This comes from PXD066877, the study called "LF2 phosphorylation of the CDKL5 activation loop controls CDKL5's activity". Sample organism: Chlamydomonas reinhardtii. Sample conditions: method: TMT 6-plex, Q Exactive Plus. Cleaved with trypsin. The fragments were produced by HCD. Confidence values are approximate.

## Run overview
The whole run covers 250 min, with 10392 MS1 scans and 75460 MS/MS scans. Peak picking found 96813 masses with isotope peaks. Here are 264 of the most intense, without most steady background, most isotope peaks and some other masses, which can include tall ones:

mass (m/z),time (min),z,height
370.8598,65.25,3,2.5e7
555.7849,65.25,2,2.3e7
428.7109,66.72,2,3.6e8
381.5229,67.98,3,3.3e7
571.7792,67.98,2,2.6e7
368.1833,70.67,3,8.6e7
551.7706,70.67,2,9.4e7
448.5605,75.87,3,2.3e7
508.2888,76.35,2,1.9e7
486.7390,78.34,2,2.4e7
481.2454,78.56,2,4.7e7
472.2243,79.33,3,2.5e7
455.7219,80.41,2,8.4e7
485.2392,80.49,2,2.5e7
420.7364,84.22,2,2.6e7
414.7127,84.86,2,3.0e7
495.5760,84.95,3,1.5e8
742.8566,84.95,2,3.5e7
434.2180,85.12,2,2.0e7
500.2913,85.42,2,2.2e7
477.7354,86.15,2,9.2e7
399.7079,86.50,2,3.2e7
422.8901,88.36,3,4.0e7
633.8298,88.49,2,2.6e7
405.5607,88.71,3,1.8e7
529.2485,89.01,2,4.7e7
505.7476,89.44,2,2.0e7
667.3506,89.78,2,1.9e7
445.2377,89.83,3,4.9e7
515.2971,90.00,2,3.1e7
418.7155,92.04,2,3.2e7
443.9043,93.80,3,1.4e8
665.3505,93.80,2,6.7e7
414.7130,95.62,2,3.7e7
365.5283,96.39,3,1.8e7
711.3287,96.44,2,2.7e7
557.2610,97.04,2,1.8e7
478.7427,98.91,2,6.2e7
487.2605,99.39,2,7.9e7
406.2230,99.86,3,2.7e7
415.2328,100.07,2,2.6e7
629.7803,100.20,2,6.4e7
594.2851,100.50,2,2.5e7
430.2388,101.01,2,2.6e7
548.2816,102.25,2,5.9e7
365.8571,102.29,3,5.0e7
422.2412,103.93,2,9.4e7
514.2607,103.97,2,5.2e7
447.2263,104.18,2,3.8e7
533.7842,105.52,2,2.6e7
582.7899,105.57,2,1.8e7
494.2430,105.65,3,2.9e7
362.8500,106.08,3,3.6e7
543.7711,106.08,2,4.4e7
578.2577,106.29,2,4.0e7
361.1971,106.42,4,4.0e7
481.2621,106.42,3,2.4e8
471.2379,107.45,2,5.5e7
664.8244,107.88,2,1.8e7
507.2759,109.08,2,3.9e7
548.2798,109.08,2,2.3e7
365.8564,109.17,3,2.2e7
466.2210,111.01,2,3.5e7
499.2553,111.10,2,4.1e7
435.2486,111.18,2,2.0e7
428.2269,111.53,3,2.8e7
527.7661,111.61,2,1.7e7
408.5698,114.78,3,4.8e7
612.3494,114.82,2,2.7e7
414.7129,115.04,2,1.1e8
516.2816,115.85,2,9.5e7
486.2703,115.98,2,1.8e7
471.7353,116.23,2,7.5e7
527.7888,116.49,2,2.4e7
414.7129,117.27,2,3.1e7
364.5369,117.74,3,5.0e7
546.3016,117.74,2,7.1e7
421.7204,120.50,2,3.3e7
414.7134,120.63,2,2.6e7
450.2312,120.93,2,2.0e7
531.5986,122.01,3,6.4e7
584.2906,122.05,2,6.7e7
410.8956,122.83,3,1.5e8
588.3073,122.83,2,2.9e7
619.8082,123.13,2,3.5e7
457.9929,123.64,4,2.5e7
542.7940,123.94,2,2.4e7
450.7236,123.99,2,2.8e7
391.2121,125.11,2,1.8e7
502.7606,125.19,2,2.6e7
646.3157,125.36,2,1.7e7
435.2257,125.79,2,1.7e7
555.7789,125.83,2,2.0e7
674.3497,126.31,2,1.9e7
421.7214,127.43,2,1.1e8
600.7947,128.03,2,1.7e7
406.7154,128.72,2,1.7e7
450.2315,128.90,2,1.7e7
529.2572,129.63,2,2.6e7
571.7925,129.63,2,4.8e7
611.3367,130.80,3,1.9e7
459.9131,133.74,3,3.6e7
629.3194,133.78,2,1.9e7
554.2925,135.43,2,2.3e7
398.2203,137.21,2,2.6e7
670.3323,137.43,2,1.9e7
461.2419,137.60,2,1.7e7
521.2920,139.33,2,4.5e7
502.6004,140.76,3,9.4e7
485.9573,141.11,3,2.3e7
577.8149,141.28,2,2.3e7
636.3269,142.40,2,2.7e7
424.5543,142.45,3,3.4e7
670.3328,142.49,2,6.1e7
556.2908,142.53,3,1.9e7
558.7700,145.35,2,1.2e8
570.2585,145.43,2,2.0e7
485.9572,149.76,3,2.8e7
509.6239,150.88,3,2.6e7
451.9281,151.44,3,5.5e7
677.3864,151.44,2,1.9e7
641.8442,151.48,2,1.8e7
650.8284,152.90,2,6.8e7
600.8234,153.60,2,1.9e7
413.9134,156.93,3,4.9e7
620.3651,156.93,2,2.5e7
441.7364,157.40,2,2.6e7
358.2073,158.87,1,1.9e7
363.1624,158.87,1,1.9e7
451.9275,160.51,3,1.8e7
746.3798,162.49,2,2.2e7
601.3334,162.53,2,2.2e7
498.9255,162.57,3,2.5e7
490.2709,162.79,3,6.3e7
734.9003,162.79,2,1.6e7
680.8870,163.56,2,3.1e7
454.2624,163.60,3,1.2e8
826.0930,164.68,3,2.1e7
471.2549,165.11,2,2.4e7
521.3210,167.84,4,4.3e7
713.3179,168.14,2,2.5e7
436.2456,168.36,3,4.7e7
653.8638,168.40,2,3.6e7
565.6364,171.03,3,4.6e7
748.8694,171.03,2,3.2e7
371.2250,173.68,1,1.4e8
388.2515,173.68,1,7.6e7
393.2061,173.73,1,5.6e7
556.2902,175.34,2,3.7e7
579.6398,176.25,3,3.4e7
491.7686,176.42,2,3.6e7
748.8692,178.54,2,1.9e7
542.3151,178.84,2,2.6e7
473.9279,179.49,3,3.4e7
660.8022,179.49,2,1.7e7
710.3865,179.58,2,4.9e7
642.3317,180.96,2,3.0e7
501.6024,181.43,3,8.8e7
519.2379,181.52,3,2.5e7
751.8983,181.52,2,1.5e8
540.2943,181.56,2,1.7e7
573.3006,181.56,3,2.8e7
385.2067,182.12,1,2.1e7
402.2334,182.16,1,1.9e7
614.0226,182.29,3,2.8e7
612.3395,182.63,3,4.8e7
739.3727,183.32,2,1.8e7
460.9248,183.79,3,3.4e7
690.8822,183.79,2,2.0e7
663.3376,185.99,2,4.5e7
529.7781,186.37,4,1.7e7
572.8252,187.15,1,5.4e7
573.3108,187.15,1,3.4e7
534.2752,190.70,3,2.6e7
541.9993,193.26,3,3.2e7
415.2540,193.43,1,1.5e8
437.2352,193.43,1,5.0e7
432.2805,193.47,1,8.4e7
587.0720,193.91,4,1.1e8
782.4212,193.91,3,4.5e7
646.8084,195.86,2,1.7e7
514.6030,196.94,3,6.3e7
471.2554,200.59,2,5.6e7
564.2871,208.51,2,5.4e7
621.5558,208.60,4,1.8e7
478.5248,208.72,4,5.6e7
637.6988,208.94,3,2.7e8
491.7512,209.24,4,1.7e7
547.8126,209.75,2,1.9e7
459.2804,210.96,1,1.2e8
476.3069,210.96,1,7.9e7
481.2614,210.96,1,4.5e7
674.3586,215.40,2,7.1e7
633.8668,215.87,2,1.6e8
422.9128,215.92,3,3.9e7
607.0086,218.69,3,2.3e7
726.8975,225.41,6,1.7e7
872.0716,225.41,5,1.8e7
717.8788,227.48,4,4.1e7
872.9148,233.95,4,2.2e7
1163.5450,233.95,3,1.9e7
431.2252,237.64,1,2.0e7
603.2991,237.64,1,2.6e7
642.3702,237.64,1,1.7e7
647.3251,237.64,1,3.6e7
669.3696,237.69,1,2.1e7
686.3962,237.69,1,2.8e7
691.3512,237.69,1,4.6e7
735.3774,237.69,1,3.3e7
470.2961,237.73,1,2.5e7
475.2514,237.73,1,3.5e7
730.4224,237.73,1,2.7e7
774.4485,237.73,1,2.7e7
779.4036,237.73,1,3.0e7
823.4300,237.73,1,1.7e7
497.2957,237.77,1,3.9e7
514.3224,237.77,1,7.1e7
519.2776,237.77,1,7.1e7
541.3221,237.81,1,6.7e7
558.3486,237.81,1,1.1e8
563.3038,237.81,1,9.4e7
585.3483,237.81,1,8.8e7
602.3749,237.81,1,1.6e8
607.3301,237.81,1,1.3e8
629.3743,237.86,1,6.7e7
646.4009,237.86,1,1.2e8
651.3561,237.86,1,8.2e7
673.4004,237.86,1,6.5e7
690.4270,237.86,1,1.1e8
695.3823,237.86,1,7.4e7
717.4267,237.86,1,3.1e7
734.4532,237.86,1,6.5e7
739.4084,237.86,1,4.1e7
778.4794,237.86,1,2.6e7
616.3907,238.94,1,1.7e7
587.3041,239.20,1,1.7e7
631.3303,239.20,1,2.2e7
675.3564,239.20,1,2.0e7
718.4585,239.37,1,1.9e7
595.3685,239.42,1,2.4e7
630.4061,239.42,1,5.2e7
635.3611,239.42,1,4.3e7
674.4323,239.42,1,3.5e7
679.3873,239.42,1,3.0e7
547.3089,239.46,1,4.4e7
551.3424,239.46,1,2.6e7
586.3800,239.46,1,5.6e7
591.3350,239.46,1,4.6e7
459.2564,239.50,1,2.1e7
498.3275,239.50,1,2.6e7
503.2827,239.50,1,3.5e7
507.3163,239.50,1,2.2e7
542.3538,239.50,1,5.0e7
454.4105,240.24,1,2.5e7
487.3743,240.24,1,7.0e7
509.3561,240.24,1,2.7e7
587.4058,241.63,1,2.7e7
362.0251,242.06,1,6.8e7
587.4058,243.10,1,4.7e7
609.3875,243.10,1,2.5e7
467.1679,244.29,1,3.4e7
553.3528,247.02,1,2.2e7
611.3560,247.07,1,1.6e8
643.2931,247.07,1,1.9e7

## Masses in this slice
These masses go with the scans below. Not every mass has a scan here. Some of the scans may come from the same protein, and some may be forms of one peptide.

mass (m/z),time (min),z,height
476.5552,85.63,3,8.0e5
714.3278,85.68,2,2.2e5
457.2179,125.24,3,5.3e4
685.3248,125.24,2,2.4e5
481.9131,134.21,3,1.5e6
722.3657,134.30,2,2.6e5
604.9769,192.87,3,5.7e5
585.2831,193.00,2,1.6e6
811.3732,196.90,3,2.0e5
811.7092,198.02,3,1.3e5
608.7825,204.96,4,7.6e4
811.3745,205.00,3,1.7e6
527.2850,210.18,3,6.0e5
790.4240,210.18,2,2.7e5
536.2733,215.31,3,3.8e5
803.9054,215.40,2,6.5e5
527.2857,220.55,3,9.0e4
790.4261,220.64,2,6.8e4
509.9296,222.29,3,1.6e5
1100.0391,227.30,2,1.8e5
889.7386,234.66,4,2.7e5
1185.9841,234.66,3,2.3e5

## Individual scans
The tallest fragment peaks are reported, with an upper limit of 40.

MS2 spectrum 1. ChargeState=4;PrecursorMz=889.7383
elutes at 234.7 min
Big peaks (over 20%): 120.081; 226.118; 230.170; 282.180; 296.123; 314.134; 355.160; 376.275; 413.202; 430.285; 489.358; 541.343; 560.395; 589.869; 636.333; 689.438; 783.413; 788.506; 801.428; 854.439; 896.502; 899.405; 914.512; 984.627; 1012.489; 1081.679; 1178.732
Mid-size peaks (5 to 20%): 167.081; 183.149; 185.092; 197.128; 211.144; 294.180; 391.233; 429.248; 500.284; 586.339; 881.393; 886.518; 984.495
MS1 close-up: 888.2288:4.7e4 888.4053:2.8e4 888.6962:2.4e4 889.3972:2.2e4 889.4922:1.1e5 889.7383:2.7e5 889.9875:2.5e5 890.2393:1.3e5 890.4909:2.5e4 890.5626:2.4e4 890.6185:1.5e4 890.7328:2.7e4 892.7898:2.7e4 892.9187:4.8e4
First choice: (tmt)-TVS(ph)SSQLPSEVVPQEPLAFAPPPVVEALK(tmt) via the M+1 peak (tentative, 40%) or (tmt)-TVSS(ph)SQLPSEVVPQEPLAFAPPPVVEALK(tmt) via the M+1 peak (tentative, 40%) or (tmt)-TVSSS(ph)QLPSEVVPQEPLAFAPPPVVEALK(tmt) via the M+1 peak (speculative, 5%)
Protein: Uncharacterized protein (CHLRE_11g467580v5, A0A2K3D7D0)
Peaks accounted for under the best match: y1+ 376.275, y2+ 489.358, y3+ 560.395, y4+ 689.438, y5+ 788.506, y7+ 984.627, y8+ 1081.679, y8++ 541.343, y9+ 1178.732, y9++ 589.869, b2+ 430.285, b6+ 899.405, b7+ 1012.489, b4-H3PO4+ 586.339, b6-H3PO4+ 801.428, b6-H2O+ 881.393, b7-H3PO4+ 914.512, a7+ 984.495, PS-H2O internal 167.081, LP-CO internal 183.149, PS internal 185.092, VP internal 197.128, LP internal 211.144, PQ internal 226.118, PLA internal 282.180, PPV internal 294.180, PSE-H2O internal 296.123, PSE internal 314.134, PQE internal 355.160, PPPV internal 391.233, PSEV internal 413.202, PLAF internal 429.248, PLAFA internal 500.284, PQEPLA internal 636.333, imm. F 120.081, intact tag 230.170

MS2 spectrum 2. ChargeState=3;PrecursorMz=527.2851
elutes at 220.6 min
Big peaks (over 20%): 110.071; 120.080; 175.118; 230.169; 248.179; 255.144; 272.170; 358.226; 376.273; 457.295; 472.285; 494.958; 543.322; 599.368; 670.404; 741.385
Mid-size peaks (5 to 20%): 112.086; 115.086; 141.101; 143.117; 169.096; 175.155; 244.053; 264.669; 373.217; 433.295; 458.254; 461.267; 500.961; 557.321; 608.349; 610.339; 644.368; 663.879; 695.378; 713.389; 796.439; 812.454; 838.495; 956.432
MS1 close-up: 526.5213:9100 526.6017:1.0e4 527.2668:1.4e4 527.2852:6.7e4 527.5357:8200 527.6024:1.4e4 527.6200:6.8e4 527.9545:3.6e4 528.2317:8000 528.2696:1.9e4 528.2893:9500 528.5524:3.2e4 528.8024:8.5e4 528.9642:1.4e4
First choice: (tmt)-QVAAAVS(ph)TAVTPR (firm, 98%)
Protein: Uncharacterized protein (CHLRE_11g467580v5, A0A2K3D7D0)
Peaks accounted for: y1+ 175.118, y2+ 272.170, y3+ 373.217, y4+ 472.285, y5+ 543.322, y6+ 644.368, b1+ 358.226, b2+ 457.295, b4+ 599.368, b5+ 670.404, y2-NH3+ 255.144, y7-H3PO4+ 713.389, y8-H3PO4+ 812.454, b7-H3PO4+ 838.495, imm. R-NH3 112.086, intact tag 230.169

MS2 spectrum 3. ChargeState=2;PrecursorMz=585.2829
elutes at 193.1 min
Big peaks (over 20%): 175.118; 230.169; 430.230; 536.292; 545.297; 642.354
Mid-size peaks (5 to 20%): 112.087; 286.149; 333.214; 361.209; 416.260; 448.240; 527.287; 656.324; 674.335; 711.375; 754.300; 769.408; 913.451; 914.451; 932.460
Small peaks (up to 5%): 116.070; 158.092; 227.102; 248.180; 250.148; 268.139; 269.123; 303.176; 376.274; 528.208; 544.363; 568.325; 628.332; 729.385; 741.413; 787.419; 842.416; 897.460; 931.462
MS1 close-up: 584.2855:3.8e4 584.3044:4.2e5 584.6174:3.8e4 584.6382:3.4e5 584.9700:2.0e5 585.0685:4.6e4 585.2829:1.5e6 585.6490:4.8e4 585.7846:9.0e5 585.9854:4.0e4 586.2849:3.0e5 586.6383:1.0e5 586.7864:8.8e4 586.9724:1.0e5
First choice: (tmt)-MS(ph)PELQR (firm, 99%)
Protein: Uncharacterized protein (CHLRE_11g467580v5, A0A2K3D7D0)
Peaks accounted for: y1+ 175.118, y2+ 303.176, y3+ 416.260, y4+ 545.297, y5+ 642.354, b1+ 361.209, b2+ 528.208, b4+ 754.300, y1-NH3+ 158.092, y2-NH3+ 286.149, y6-H3PO4+ 711.375, b2-H3PO4+ 430.230, b3-H3PO4+ 527.287, b4-H3PO4+ 656.324, b5-H3PO4+ 769.408, b6-H3PO4+ 897.460, a1+ 333.214, p-H3PO4++ 536.292, PE internal 227.102, imm. R-NH3 112.087, intact tag 230.169

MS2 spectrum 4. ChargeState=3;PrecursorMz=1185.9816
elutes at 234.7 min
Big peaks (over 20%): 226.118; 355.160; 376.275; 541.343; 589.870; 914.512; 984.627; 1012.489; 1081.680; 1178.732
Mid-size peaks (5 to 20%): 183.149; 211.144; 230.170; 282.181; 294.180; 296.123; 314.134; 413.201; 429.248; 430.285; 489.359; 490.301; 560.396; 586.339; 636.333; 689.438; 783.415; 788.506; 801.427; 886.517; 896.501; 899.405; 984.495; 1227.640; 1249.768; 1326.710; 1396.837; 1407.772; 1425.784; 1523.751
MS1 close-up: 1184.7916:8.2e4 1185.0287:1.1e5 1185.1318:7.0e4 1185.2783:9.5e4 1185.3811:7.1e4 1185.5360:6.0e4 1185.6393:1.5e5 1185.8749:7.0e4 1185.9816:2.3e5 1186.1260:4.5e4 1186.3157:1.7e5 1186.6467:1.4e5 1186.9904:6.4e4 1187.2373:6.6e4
First choice: (tmt)-TVSS(ph)SQLPSEVVPQEPLAFAPPPVVEALK(tmt) via the M+1 peak (tentative, 40%) or (tmt)-TVSSS(ph)QLPSEVVPQEPLAFAPPPVVEALK(tmt) via the M+1 peak (speculative, 30%) or (tmt)-TVS(ph)SSQLPSEVVPQEPLAFAPPPVVEALK(tmt) via the M+1 peak (speculative, 25%)
Protein: Uncharacterized protein (CHLRE_11g467580v5, A0A2K3D7D0)
Peaks accounted for under the best match: y1+ 376.275, y2+ 489.359, y3+ 560.396, y4+ 689.438, y5+ 788.506, y7+ 984.627, y8+ 1081.680, y8++ 541.343, y9+ 1178.732, y9++ 589.870, y10+ 1249.768, y11+ 1396.837, b2+ 430.285, b6+ 899.405, b7+ 1012.489, b12+ 1523.751, b4-H3PO4+ 586.339, b6-H3PO4+ 801.427, b7-H3PO4+ 914.512, b10-H3PO4+ 1227.640, b11-H3PO4+ 1326.710, b12-H3PO4+ 1425.784, a7+ 984.495, LP-CO internal 183.149, LP internal 211.144, PQ internal 226.118, PLA internal 282.181, PPV internal 294.180, PSE-H2O internal 296.123, PSE internal 314.134, PQE internal 355.160, PSEV internal 413.201, PLAF internal 429.248, PPPVV internal 490.301, PQEPLA internal 636.333, intact tag 230.170

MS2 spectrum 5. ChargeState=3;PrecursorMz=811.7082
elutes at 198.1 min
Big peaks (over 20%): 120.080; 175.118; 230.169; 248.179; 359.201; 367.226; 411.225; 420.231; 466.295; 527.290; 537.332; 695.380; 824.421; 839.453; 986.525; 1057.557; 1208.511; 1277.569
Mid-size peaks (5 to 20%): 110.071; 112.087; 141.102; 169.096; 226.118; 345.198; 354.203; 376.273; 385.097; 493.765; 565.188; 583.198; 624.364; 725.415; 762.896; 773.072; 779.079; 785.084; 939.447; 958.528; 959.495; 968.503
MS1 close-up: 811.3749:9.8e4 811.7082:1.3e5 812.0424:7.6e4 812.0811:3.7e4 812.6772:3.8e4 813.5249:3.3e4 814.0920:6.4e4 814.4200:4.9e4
First choice: (tmt)-HVASTNFAPS(ph)GDDEPAPAPSR via the M+1 peak (firm, 99%)
Protein: Intraflagellar transport protein 43 (IFT43, A8HYP5)
Peaks accounted for: y1+ 175.118, y3+ 359.201, y5+ 527.290, y7+ 695.380, y8+ 824.421, y9+ 939.447, b1+ 367.226, b2+ 466.295, b3+ 537.332, b4+ 624.364, b5+ 725.415, b6+ 839.453, b6++ 420.231, b7+ 986.525, b7++ 493.765, b8+ 1057.557, y13-H3PO4+ 1277.569, b5-H2O++ 354.203, b6-H2O++ 411.225, b7-H2O+ 968.503, a7+ 958.528, AP-CO internal 141.102, AP internal 169.096, imm. H 110.071, imm. R-NH3 112.087, imm. F 120.080, intact tag 230.169

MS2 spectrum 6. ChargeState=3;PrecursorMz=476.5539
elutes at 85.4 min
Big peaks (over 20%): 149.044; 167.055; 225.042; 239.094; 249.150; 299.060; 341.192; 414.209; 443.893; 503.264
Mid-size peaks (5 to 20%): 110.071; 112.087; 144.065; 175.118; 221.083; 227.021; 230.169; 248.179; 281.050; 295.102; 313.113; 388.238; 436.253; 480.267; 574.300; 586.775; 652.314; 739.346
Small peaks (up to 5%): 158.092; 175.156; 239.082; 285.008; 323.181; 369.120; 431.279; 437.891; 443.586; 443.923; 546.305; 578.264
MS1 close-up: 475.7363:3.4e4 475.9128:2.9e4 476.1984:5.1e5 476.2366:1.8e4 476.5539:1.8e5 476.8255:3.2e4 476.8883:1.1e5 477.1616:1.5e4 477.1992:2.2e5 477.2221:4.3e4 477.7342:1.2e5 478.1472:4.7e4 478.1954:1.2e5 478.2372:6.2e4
First choice: (tmt)-TGDASGDRPS(ph)R (firm, 99%)
Protein: Intraflagellar transport protein 43 (IFT43, A8HYP5)
Peaks accounted for: y1+ 175.118, b2+ 388.238, b3+ 503.264, b4+ 574.300, y1-NH3+ 158.092, y3-H3PO4+ 341.192, y4-H3PO4++ 249.150, y8-H3PO4++ 414.209, a4+ 546.305, p-H3PO4+++ 443.893, imm. R-NH3 112.087, intact tag 230.169

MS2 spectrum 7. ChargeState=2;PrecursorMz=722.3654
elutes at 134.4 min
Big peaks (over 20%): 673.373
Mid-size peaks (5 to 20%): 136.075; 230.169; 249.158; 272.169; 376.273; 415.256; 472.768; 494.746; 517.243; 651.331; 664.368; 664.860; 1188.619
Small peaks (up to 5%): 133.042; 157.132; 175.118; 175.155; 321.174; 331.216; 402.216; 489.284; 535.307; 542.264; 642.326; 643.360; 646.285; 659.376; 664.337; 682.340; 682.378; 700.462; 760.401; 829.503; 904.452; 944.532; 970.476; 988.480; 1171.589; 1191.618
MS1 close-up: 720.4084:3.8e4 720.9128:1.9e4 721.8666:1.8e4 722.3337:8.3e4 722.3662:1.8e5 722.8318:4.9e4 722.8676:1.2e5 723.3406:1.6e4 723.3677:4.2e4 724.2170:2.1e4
First choice: (tmt)-GDDEVS(ph)RK(tmt) (firm, 98%)
Protein: Intraflagellar transport protein 43 (IFT43, A8HYP5)
Peaks accounted for: y1+ 376.273, b2+ 402.216, b3+ 517.243, b4+ 646.285, y3-NH3+ 682.340, y4-H3PO4+ 700.462, y5-H3PO4+ 829.503, y5-H3PO4++ 415.256, y6-H3PO4+ 944.532, y6-H3PO4++ 472.768, b7-H3PO4+ 970.476, p-H3PO4++ 673.373, intact tag 230.169

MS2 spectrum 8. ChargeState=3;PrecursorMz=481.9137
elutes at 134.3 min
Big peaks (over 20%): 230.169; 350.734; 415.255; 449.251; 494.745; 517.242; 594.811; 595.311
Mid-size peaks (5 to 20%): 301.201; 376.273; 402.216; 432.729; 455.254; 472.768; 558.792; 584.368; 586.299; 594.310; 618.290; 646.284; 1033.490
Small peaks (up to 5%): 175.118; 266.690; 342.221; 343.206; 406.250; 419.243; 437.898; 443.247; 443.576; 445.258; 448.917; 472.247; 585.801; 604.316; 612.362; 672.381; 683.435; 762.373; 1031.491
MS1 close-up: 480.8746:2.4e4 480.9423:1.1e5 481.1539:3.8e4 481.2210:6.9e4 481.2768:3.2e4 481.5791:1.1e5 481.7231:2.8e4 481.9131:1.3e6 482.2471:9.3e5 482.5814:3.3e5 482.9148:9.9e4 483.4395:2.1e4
The same neutral mass as scan 7, in a different charge state and at about the same time. Shared peaks include that scan's b2+, b3+, b4+ and y1+.
First choice: (tmt)-GDDEVS(ph)RK(tmt) (firm, 99%)
Protein: Intraflagellar transport protein 43 (IFT43, A8HYP5)
Peaks accounted for: y1+ 376.273, y2++ 266.690, b2+ 402.216, b3+ 517.242, b4+ 646.284, y3-H3PO4++ 301.201, y4-H3PO4++ 350.734, y5-H3PO4++ 415.255, y6-H3PO4++ 472.768, a4+ 618.290, p-H3PO4+++ 449.251, intact tag 230.169

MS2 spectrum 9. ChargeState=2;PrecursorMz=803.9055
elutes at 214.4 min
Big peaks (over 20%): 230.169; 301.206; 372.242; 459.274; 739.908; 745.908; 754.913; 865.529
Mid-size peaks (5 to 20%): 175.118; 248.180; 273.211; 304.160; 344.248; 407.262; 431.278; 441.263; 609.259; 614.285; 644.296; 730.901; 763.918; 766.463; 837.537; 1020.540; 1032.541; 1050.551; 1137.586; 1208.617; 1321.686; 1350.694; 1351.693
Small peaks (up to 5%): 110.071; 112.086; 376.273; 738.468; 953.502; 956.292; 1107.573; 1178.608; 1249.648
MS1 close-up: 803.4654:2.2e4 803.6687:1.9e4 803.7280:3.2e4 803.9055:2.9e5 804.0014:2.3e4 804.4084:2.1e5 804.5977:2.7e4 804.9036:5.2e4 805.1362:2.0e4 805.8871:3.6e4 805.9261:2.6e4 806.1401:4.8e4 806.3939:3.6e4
First choice: (tmt)-AASPPLVPSSS(ph)ER (tentative, 40%) or (tmt)-AASPPLVPS(ph)SSER (speculative, 35%) or (tmt)-AASPPLVPSS(ph)SER (speculative, 25%)
Protein: Uncharacterized protein (CHLRE_11g467580v5, A0A2K3D7D0)
Peaks accounted for under the best match: y1+ 175.118, y2+ 304.160, b1+ 301.206, b2+ 372.242, b3+ 459.274, b6+ 766.463, b7+ 865.529, y6-H3PO4+ 644.296, y9-H3PO4+ 953.502, y10-H3PO4+ 1050.551, y11-H3PO4+ 1137.586, y12-H3PO4+ 1208.617, b3-H2O+ 441.263, a1+ 273.211, a2+ 344.248, a3+ 431.278, a6+ 738.468, a7+ 837.537, p-H3PO4++ 754.913, PPLV internal 407.262, imm. R-NH3 112.086, intact tag 230.169

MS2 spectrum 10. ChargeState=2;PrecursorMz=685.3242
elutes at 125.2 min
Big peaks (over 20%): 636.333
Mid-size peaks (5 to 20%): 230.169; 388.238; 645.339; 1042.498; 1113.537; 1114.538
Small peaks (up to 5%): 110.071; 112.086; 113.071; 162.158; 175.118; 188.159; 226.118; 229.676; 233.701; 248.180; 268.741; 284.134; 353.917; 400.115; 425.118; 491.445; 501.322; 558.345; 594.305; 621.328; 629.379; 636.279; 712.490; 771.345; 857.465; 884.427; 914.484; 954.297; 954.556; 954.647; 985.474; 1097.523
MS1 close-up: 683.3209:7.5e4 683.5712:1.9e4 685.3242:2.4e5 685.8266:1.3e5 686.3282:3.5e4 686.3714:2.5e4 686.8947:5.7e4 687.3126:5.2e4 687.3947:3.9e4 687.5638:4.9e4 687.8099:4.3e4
First choice: (tmt)-GTIGAGGGGGGGS(ph)R (firm, 99%)
Protein: Uncharacterized protein (CHLRE_01g046324v5, A0A2K3E7R8)
Peaks accounted for: y1+ 175.118, b2+ 388.238, b3+ 501.322, b4+ 558.345, b5+ 629.379, b9+ 857.465, b10+ 914.484, y11-H3PO4+ 771.345, y12-H3PO4+ 884.427, y13-H3PO4+ 985.474, p-H3PO4++ 636.333, imm. R-NH3 112.086, intact tag 230.169

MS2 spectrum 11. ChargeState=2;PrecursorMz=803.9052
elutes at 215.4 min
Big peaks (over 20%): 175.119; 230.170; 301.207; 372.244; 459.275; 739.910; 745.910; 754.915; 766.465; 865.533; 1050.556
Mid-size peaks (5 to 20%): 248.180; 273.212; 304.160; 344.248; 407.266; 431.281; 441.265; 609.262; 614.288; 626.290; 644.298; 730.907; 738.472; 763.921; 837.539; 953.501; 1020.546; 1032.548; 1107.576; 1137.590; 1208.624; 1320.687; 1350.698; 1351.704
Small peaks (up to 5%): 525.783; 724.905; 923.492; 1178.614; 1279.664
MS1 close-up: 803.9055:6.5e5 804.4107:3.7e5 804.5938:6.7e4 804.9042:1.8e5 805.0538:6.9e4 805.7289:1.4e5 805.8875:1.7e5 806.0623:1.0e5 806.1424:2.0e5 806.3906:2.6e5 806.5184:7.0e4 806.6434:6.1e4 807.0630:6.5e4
First choice: (tmt)-AASPPLVPSSS(ph)ER (tentative, 40%) or (tmt)-AASPPLVPS(ph)SSER (speculative, 35%) or (tmt)-AASPPLVPSS(ph)SER (speculative, 25%)
Protein: Uncharacterized protein (CHLRE_11g467580v5, A0A2K3D7D0)
Peaks accounted for under the best match: y1+ 175.119, y2+ 304.160, b1+ 301.207, b2+ 372.244, b3+ 459.275, b6+ 766.465, b7+ 865.533, y6-H3PO4+ 644.298, y9-H3PO4+ 953.501, y10-H3PO4+ 1050.556, y10-H3PO4++ 525.783, y11-H3PO4+ 1137.590, y12-H3PO4+ 1208.624, b3-H2O+ 441.265, a1+ 273.212, a2+ 344.248, a3+ 431.281, a6+ 738.472, a7+ 837.539, p-H3PO4++ 754.915, PPLV internal 407.266, intact tag 230.170

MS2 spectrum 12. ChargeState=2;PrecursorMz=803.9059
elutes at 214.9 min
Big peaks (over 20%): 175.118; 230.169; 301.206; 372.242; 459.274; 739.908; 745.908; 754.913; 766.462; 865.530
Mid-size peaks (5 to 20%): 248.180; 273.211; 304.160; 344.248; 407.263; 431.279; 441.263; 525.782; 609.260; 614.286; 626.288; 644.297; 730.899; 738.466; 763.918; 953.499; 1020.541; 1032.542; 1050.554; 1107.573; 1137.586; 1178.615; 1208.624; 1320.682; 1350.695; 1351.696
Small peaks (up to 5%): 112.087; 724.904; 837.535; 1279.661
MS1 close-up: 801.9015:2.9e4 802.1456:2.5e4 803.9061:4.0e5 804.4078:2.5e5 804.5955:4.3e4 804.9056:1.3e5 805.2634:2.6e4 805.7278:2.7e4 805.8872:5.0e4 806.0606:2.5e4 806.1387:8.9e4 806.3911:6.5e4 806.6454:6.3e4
First choice: (tmt)-AASPPLVPSSS(ph)ER (tentative, 40%) or (tmt)-AASPPLVPS(ph)SSER (speculative, 35%) or (tmt)-AASPPLVPSS(ph)SER (speculative, 25%)
Protein: Uncharacterized protein (CHLRE_11g467580v5, A0A2K3D7D0)
Peaks accounted for under the best match: y1+ 175.118, y2+ 304.160, b1+ 301.206, b2+ 372.242, b3+ 459.274, b6+ 766.462, b7+ 865.530, y6-H3PO4+ 644.297, y9-H3PO4+ 953.499, y10-H3PO4+ 1050.554, y10-H3PO4++ 525.782, y11-H3PO4+ 1137.586, y12-H3PO4+ 1208.624, b3-H2O+ 441.263, a1+ 273.211, a2+ 344.248, a3+ 431.279, a6+ 738.466, a7+ 837.535, p-H3PO4++ 754.913, PPLV internal 407.263, imm. R-NH3 112.087, intact tag 230.169

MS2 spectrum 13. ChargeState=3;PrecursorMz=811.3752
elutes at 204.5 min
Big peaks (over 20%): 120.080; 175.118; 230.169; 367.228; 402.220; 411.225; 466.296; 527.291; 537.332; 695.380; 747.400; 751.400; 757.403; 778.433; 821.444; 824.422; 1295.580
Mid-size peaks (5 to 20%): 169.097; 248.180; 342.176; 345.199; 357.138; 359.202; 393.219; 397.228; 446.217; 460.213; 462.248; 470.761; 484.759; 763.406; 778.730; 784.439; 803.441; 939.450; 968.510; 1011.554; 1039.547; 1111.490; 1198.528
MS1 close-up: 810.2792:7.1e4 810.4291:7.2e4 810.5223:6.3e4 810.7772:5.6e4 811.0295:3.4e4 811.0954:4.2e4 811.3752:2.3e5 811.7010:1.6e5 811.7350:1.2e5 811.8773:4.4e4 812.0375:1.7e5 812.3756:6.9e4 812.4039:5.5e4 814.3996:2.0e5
First choice: (tmt)-HVAS(ph)TNFAPSGDDEPAPAPSR (tentative, 60%) or (tmt)-HVAST(ph)NFAPSGDDEPAPAPSR (tentative, 40%)
Protein: Intraflagellar transport protein 43 (IFT43, A8HYP5)
Peaks accounted for under the best match: y1+ 175.118, y3+ 359.202, y5+ 527.291, y7+ 695.380, y8+ 824.422, y9+ 939.450, y11+ 1111.490, y12+ 1198.528, y13+ 1295.580, b1+ 367.228, b2+ 466.296, b3+ 537.332, b6++ 460.213, y3-NH3+ 342.176, b6-H3PO4+ 821.444, b6-H3PO4++ 411.225, b7-H3PO4+ 968.510, b7-H3PO4++ 484.759, b8-H3PO4+ 1039.547, AP internal 169.097, PSGD internal 357.138, imm. F 120.080, intact tag 230.169

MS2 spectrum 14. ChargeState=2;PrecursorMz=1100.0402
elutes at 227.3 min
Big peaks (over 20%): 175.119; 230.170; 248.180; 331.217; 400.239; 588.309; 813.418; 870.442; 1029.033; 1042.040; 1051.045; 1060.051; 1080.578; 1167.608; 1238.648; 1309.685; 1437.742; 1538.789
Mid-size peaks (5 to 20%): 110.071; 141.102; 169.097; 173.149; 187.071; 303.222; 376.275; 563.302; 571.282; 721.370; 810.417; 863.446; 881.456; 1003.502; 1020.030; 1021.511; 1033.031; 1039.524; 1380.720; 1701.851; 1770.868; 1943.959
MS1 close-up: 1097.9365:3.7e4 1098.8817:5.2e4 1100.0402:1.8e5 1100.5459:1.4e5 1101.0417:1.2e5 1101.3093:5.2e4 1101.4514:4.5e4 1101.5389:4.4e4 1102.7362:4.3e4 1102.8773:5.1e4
First choice: (tmt)-TS(ph)YTGAAASPLGPGAPSATGR (firm, 98%)
Protein: Uncharacterized protein (CHLRE_17g742000v5, A0A2K3CRU7)
Peaks accounted for: y1+ 175.119, y6+ 588.309, y9+ 813.418, y10+ 870.442, y12+ 1080.578, y13+ 1167.608, y14+ 1238.648, y15+ 1309.685, y16+ 1380.720, y17+ 1437.742, y18+ 1538.789, y19+ 1701.851, b1+ 331.217, y6-NH3+ 571.282, y20-H3PO4+ 1770.868, b2-H3PO4+ 400.239, b3-H3PO4+ 563.302, b5-H3PO4+ 721.370, b7-H3PO4+ 863.446, b9-H3PO4+ 1021.511, a1+ 303.222, p-H3PO4++ 1051.045, AP-CO internal 141.102, AP internal 169.097, intact tag 230.170

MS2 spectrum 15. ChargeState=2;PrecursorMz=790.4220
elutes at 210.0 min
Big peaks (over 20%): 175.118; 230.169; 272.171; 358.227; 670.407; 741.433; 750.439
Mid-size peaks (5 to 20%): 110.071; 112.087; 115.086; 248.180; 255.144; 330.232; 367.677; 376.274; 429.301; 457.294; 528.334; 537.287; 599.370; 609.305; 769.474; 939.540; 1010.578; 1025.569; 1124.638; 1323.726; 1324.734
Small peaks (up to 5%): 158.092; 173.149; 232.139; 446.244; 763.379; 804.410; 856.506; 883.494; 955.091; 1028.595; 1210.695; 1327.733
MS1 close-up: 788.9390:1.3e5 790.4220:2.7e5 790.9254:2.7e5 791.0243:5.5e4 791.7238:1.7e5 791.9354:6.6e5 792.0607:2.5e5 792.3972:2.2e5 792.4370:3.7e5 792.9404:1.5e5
The same neutral mass as scan 2, in a different charge state, but 11 min earlier. A modification may sit on another residue here, which would move the fragments between the two sites. The peaks in common include that scan's b1+, b2+, b4+, b5+, y1+ and y2+.
First choice: (tmt)-QVAAAVSTAVT(ph)PR (good, 90%) or (tmt)-QVAAAVST(ph)AVTPR (speculative, 5%)
Protein: Uncharacterized protein (CHLRE_11g467580v5, A0A2K3D7D0)
Peaks accounted for under the best match: y1+ 175.118, y2+ 272.171, b1+ 358.227, b2+ 457.294, b3+ 528.334, b4+ 599.370, b5+ 670.407, b6+ 769.474, b7+ 856.506, b9+ 1028.595, y1-NH3+ 158.092, y2-NH3+ 255.144, y9-H3PO4+ 883.494, y11-H3PO4+ 1025.569, y12-H3PO4+ 1124.638, b8-H2O+ 939.540, b9-H2O+ 1010.578, b11-H3PO4+ 1210.695, a1+ 330.232, a2+ 429.301, p-H3PO4++ 741.433, imm. R-NH3 112.087, intact tag 230.169

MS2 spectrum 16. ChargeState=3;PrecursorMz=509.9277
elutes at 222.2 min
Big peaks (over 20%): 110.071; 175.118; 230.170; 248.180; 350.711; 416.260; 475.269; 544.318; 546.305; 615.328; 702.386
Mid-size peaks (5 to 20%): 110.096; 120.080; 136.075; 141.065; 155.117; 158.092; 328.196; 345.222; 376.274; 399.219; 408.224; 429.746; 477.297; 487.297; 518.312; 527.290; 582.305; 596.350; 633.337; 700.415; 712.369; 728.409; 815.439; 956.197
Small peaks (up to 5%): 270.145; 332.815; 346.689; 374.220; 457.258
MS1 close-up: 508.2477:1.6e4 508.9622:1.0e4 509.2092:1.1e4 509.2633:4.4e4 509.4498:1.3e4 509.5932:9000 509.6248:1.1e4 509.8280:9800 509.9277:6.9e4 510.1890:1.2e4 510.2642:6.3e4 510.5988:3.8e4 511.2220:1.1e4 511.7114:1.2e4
First choice: (tmt)-GSTAS(ph)LSAGAAGLR (tentative, 60%) or (tmt)-GSTASLS(ph)AGAAGLR (tentative, 40%)
Protein: Uncharacterized protein (CHLRE_11g467580v5, A0A2K3D7D0)
Peaks accounted for under the best match: y1+ 175.118, y3+ 345.222, y4+ 416.260, y5+ 487.297, y6+ 544.318, y8+ 702.386, b2+ 374.220, b3+ 475.269, b4+ 546.305, y1-NH3+ 158.092, y3-NH3+ 328.196, y6-NH3+ 527.290, b3-H2O+ 457.258, b5-H3PO4+ 615.328, b6-H3PO4+ 728.409, b7-H3PO4+ 815.439, a4+ 518.312, intact tag 230.170

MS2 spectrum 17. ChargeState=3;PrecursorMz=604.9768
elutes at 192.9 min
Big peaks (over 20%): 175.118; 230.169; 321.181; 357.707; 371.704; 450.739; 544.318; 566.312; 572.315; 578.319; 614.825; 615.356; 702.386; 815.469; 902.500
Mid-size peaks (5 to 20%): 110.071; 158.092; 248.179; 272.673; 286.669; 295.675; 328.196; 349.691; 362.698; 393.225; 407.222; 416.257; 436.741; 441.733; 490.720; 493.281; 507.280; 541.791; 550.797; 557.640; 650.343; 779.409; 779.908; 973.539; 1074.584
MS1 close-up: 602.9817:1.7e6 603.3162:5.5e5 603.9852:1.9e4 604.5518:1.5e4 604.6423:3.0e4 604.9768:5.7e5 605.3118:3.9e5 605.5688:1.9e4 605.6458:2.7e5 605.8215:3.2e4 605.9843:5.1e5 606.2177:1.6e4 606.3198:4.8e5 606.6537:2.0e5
First choice: (tmt)-ERGS(ph)TASLSAGAAGLR (firm, 98%)
Protein: Uncharacterized protein (CHLRE_11g467580v5, A0A2K3D7D0)
Peaks accounted for: y1+ 175.118, y4+ 416.257, y6+ 544.318, y7+ 615.356, y8+ 702.386, y9+ 815.469, y10+ 902.500, y11+ 973.539, y12+ 1074.584, b3++ 286.669, y1-NH3+ 158.092, y3-NH3+ 328.196, b4-H3PO4++ 321.181, b5-H3PO4++ 371.704, b6-H3PO4++ 407.222, b7-H3PO4++ 450.739, b7-H2O++ 490.720, b8-H3PO4++ 507.280, b9-H3PO4++ 550.797, b11-H3PO4++ 614.825, b12-H3PO4++ 650.343, p-H3PO4+++ 572.315, intact tag 230.169

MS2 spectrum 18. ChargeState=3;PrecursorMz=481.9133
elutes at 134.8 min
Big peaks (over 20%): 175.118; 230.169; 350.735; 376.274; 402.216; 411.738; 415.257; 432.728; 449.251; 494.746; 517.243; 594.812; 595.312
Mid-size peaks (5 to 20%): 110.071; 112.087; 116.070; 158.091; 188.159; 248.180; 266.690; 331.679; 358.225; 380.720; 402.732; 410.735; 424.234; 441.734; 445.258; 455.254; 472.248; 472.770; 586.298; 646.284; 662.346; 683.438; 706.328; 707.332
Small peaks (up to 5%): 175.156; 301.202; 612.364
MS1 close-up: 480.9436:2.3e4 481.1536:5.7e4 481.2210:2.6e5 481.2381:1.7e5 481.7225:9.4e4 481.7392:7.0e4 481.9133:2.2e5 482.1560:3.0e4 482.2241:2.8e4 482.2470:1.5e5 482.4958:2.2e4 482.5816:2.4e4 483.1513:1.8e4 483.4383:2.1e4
Same precursor as scan 8. The peaks in common include scan 8's b2+, b3+, b4+, y1+ and y2++.
First choice: (tmt)-GDDEVS(ph)RK(tmt) (firm, 99%)
Protein: Intraflagellar transport protein 43 (IFT43, A8HYP5)
Peaks accounted for: y1+ 376.274, y2++ 266.690, b2+ 402.216, b3+ 517.243, b4+ 646.284, y3-H3PO4++ 301.202, y4-H3PO4++ 350.735, y5-H3PO4++ 415.257, y6-H3PO4++ 472.770, p-H3PO4+++ 449.251, imm. R-NH3 112.087, intact tag 230.169

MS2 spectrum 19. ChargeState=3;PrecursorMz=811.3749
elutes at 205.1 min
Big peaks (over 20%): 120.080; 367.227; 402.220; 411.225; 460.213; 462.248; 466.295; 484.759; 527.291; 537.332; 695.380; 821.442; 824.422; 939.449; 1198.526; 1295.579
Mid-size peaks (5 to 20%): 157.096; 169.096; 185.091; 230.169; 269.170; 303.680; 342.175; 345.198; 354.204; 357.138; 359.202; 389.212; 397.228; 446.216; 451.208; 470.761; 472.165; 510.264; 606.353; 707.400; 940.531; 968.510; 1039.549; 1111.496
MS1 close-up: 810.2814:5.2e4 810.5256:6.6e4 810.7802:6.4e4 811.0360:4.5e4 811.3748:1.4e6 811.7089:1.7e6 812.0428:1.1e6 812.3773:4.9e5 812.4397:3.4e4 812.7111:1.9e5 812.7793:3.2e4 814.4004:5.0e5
First choice: (tmt)-HVAS(ph)TNFAPSGDDEPAPAPSR (good, 85%) or (tmt)-HVAST(ph)NFAPSGDDEPAPAPSR (speculative, 15%)
Protein: Intraflagellar transport protein 43 (IFT43, A8HYP5)
Peaks accounted for under the best match: y3+ 359.202, y5+ 527.291, y7+ 695.380, y8+ 824.422, y9+ 939.449, y11+ 1111.496, y12+ 1198.526, y13+ 1295.579, b1+ 367.227, b2+ 466.295, b3+ 537.332, b3++ 269.170, b6++ 460.213, y3-NH3+ 342.175, y5-NH3+ 510.264, b4-H3PO4+ 606.353, b4-H3PO4++ 303.680, b5-H3PO4+ 707.400, b5-H3PO4++ 354.204, b6-H3PO4+ 821.442, b6-H3PO4++ 411.225, b6-H2O++ 451.208, b7-H3PO4+ 968.510, b7-H3PO4++ 484.759, b8-H3PO4+ 1039.549, PS-CO internal 157.096, AP internal 169.096, PS internal 185.091, PSGD internal 357.138, PSGDD internal 472.165, imm. F 120.080, intact tag 230.169

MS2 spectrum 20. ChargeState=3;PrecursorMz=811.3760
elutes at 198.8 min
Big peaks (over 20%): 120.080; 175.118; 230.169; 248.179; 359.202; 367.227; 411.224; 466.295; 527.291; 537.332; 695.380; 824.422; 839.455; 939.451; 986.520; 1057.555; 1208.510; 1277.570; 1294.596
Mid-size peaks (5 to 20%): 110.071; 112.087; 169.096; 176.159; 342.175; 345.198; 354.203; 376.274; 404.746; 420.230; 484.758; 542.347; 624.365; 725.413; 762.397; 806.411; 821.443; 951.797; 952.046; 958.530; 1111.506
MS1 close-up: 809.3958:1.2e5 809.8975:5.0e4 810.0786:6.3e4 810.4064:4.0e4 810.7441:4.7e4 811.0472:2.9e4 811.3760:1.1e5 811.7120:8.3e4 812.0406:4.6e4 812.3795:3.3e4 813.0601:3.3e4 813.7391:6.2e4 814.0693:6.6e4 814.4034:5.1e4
Same precursor as scan 19, but 6 min earlier. A modification may sit on another residue here, which would move the fragments between the two sites. Shared peaks include that scan's b1+, b2+, b3+, y3+, y5+, y7+, y8+ and y9+.
First choice: (tmt)-HVASTNFAPS(ph)GDDEPAPAPSR (firm, 99%)
Protein: Intraflagellar transport protein 43 (IFT43, A8HYP5)
Peaks accounted for: y1+ 175.118, y3+ 359.202, y5+ 527.291, y7+ 695.380, y8+ 824.422, y9+ 939.451, b1+ 367.227, b2+ 466.295, b3+ 537.332, b4+ 624.365, b5+ 725.413, b6+ 839.455, b6++ 420.230, b7+ 986.520, b8+ 1057.555, y3-NH3+ 342.175, y8-H2O+ 806.411, y13-H3PO4+ 1277.570, b5-H2O++ 354.203, b6-H2O+ 821.443, b6-H2O++ 411.224, b7-H2O++ 484.758, a7+ 958.530, AP internal 169.096, imm. H 110.071, imm. R-NH3 112.087, imm. F 120.080, intact tag 230.169

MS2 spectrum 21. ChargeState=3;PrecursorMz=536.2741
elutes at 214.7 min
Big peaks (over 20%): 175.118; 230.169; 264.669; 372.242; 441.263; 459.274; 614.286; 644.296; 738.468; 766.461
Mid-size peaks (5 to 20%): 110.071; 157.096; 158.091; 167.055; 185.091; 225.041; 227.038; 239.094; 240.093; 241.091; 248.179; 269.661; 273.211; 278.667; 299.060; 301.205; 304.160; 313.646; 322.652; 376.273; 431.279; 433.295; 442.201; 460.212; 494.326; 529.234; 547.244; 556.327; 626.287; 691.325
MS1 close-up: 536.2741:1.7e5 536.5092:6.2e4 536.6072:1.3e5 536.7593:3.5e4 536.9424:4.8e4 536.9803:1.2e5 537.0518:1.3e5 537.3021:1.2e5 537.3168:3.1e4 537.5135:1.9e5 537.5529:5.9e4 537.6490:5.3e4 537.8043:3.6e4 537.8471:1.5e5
First choice: (tmt)-AASPPLVPSSS(ph)ER (tentative, 55%) or (tmt)-AASPPLVPSS(ph)SER (speculative, 30%) or (tmt)-AASPPLVPS(ph)SSER (speculative, 15%)
Protein: Uncharacterized protein (CHLRE_11g467580v5, A0A2K3D7D0)
Peaks accounted for under the best match: y1+ 175.118, y2+ 304.160, b1+ 301.205, b2+ 372.242, b3+ 459.274, b4+ 556.327, b6+ 766.461, y1-NH3+ 158.091, y4-H3PO4+ 460.212, y5-H3PO4+ 547.244, y6-H3PO4+ 644.296, y6-H3PO4++ 322.652, b3-H2O+ 441.263, a1+ 273.211, a3+ 431.279, a6+ 738.468, SP-CO internal 157.096, SP internal 185.091, intact tag 230.169

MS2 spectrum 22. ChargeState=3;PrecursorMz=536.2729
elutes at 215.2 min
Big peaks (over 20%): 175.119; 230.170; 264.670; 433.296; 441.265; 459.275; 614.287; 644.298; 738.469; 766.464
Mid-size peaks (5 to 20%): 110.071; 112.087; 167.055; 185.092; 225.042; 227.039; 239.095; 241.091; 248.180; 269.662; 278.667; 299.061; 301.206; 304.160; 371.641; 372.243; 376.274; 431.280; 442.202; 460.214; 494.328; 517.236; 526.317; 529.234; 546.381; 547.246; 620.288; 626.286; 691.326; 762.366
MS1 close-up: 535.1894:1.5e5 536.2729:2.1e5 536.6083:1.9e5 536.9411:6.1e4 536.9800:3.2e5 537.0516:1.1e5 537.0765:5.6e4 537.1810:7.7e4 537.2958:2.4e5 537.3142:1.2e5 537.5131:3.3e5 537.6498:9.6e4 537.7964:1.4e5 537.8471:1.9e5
First choice: (tmt)-AASPPLVPSSS(ph)ER (tentative, 60%) or (tmt)-AASPPLVPSS(ph)SER (speculative, 25%) or (tmt)-AASPPLVPS(ph)SSER (speculative, 10%)
Protein: Uncharacterized protein (CHLRE_11g467580v5, A0A2K3D7D0)
Peaks accounted for under the best match: y1+ 175.119, y2+ 304.160, y6++ 371.641, b1+ 301.206, b2+ 372.243, b3+ 459.275, b6+ 766.464, y4-H3PO4+ 460.214, y5-H3PO4+ 547.246, y6-H3PO4+ 644.298, y9-H2O++ 517.236, b3-H2O+ 441.265, a3+ 431.280, a6+ 738.469, SP internal 185.092, imm. R-NH3 112.087, intact tag 230.170

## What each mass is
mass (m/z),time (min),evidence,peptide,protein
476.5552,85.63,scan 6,(tmt)-TGDASGDRPS(ph)R,IFT43
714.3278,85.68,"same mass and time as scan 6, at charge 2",(tmt)-TGDASGDRPS(ph)R,IFT43
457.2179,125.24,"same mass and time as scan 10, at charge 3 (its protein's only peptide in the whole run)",(tmt)-GTIGAGGGGGGGS(ph)R,Uncharacterized protein (A0A2K3E7R8) (rests on one peptide)
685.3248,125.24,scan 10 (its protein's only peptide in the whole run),(tmt)-GTIGAGGGGGGGS(ph)R,Uncharacterized protein (A0A2K3E7R8) (rests on one peptide)
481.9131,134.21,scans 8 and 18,(tmt)-GDDEVS(ph)RK(tmt),IFT43
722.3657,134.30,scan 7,(tmt)-GDDEVS(ph)RK(tmt),IFT43
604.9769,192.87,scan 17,(tmt)-ERGS(ph)TASLSAGAAGLR,Uncharacterized protein (A0A2K3D7D0)
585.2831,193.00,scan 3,(tmt)-MS(ph)PELQR,Uncharacterized protein (A0A2K3D7D0)
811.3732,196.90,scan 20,(tmt)-HVASTNFAPS(ph)GDDEPAPAPSR,IFT43
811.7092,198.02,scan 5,(tmt)-HVASTNFAPS(ph)GDDEPAPAPSR via the M+1 peak,IFT43
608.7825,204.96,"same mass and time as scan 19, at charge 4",(tmt)-HVAS(ph)TNFAPSGDDEPAPAPSR (site uncertain),IFT43
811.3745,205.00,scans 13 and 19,(tmt)-HVAS(ph)TNFAPSGDDEPAPAPSR (site uncertain),IFT43
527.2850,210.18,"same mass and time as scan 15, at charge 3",(tmt)-QVAAAVSTAVT(ph)PR (site uncertain),Uncharacterized protein (A0A2K3D7D0)
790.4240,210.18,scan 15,(tmt)-QVAAAVSTAVT(ph)PR (site uncertain),Uncharacterized protein (A0A2K3D7D0)
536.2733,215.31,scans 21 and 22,(tmt)-AASPPLVPSSS(ph)ER (site uncertain),Uncharacterized protein (A0A2K3D7D0)
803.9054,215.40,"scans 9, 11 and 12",(tmt)-AASPPLVPSSS(ph)ER (site uncertain),Uncharacterized protein (A0A2K3D7D0)
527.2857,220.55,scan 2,(tmt)-QVAAAVS(ph)TAVTPR,Uncharacterized protein (A0A2K3D7D0)
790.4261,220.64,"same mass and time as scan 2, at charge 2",(tmt)-QVAAAVS(ph)TAVTPR,Uncharacterized protein (A0A2K3D7D0)
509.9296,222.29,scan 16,(tmt)-GSTAS(ph)LSAGAAGLR (site uncertain),Uncharacterized protein (A0A2K3D7D0)
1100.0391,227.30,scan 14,(tmt)-TS(ph)YTGAAASPLGPGAPSATGR,Uncharacterized protein (A0A2K3CRU7)
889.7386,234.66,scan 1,(tmt)-TVS(ph)SSQLPSEVVPQEPLAFAPPPVVEALK(tmt) via the M+1 peak (site uncertain),Uncharacterized protein (A0A2K3D7D0)
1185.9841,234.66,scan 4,(tmt)-TVSS(ph)SQLPSEVVPQEPLAFAPPPVVEALK(tmt) via the M+1 peak (site uncertain),Uncharacterized protein (A0A2K3D7D0)

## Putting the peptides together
- Scans 1, 2, 3, 4, 9, 11, 12, 15, 16, 17, 21 and 22: 6 peptides of Uncharacterized protein (CHLRE_11g467580v5, A0A2K3D7D0). These scans cover residues 928-940, 1782-1810, 1946-1958, 1989-2004 and 2602-2608 of its 2613 residues.
- Scans 5, 6, 7, 8, 13, 18, 19 and 20: 3 peptides of Intraflagellar transport protein 43 (IFT43, A8HYP5). These scans cover residues 66-86, 89-99 and 134-141 of its 272 residues.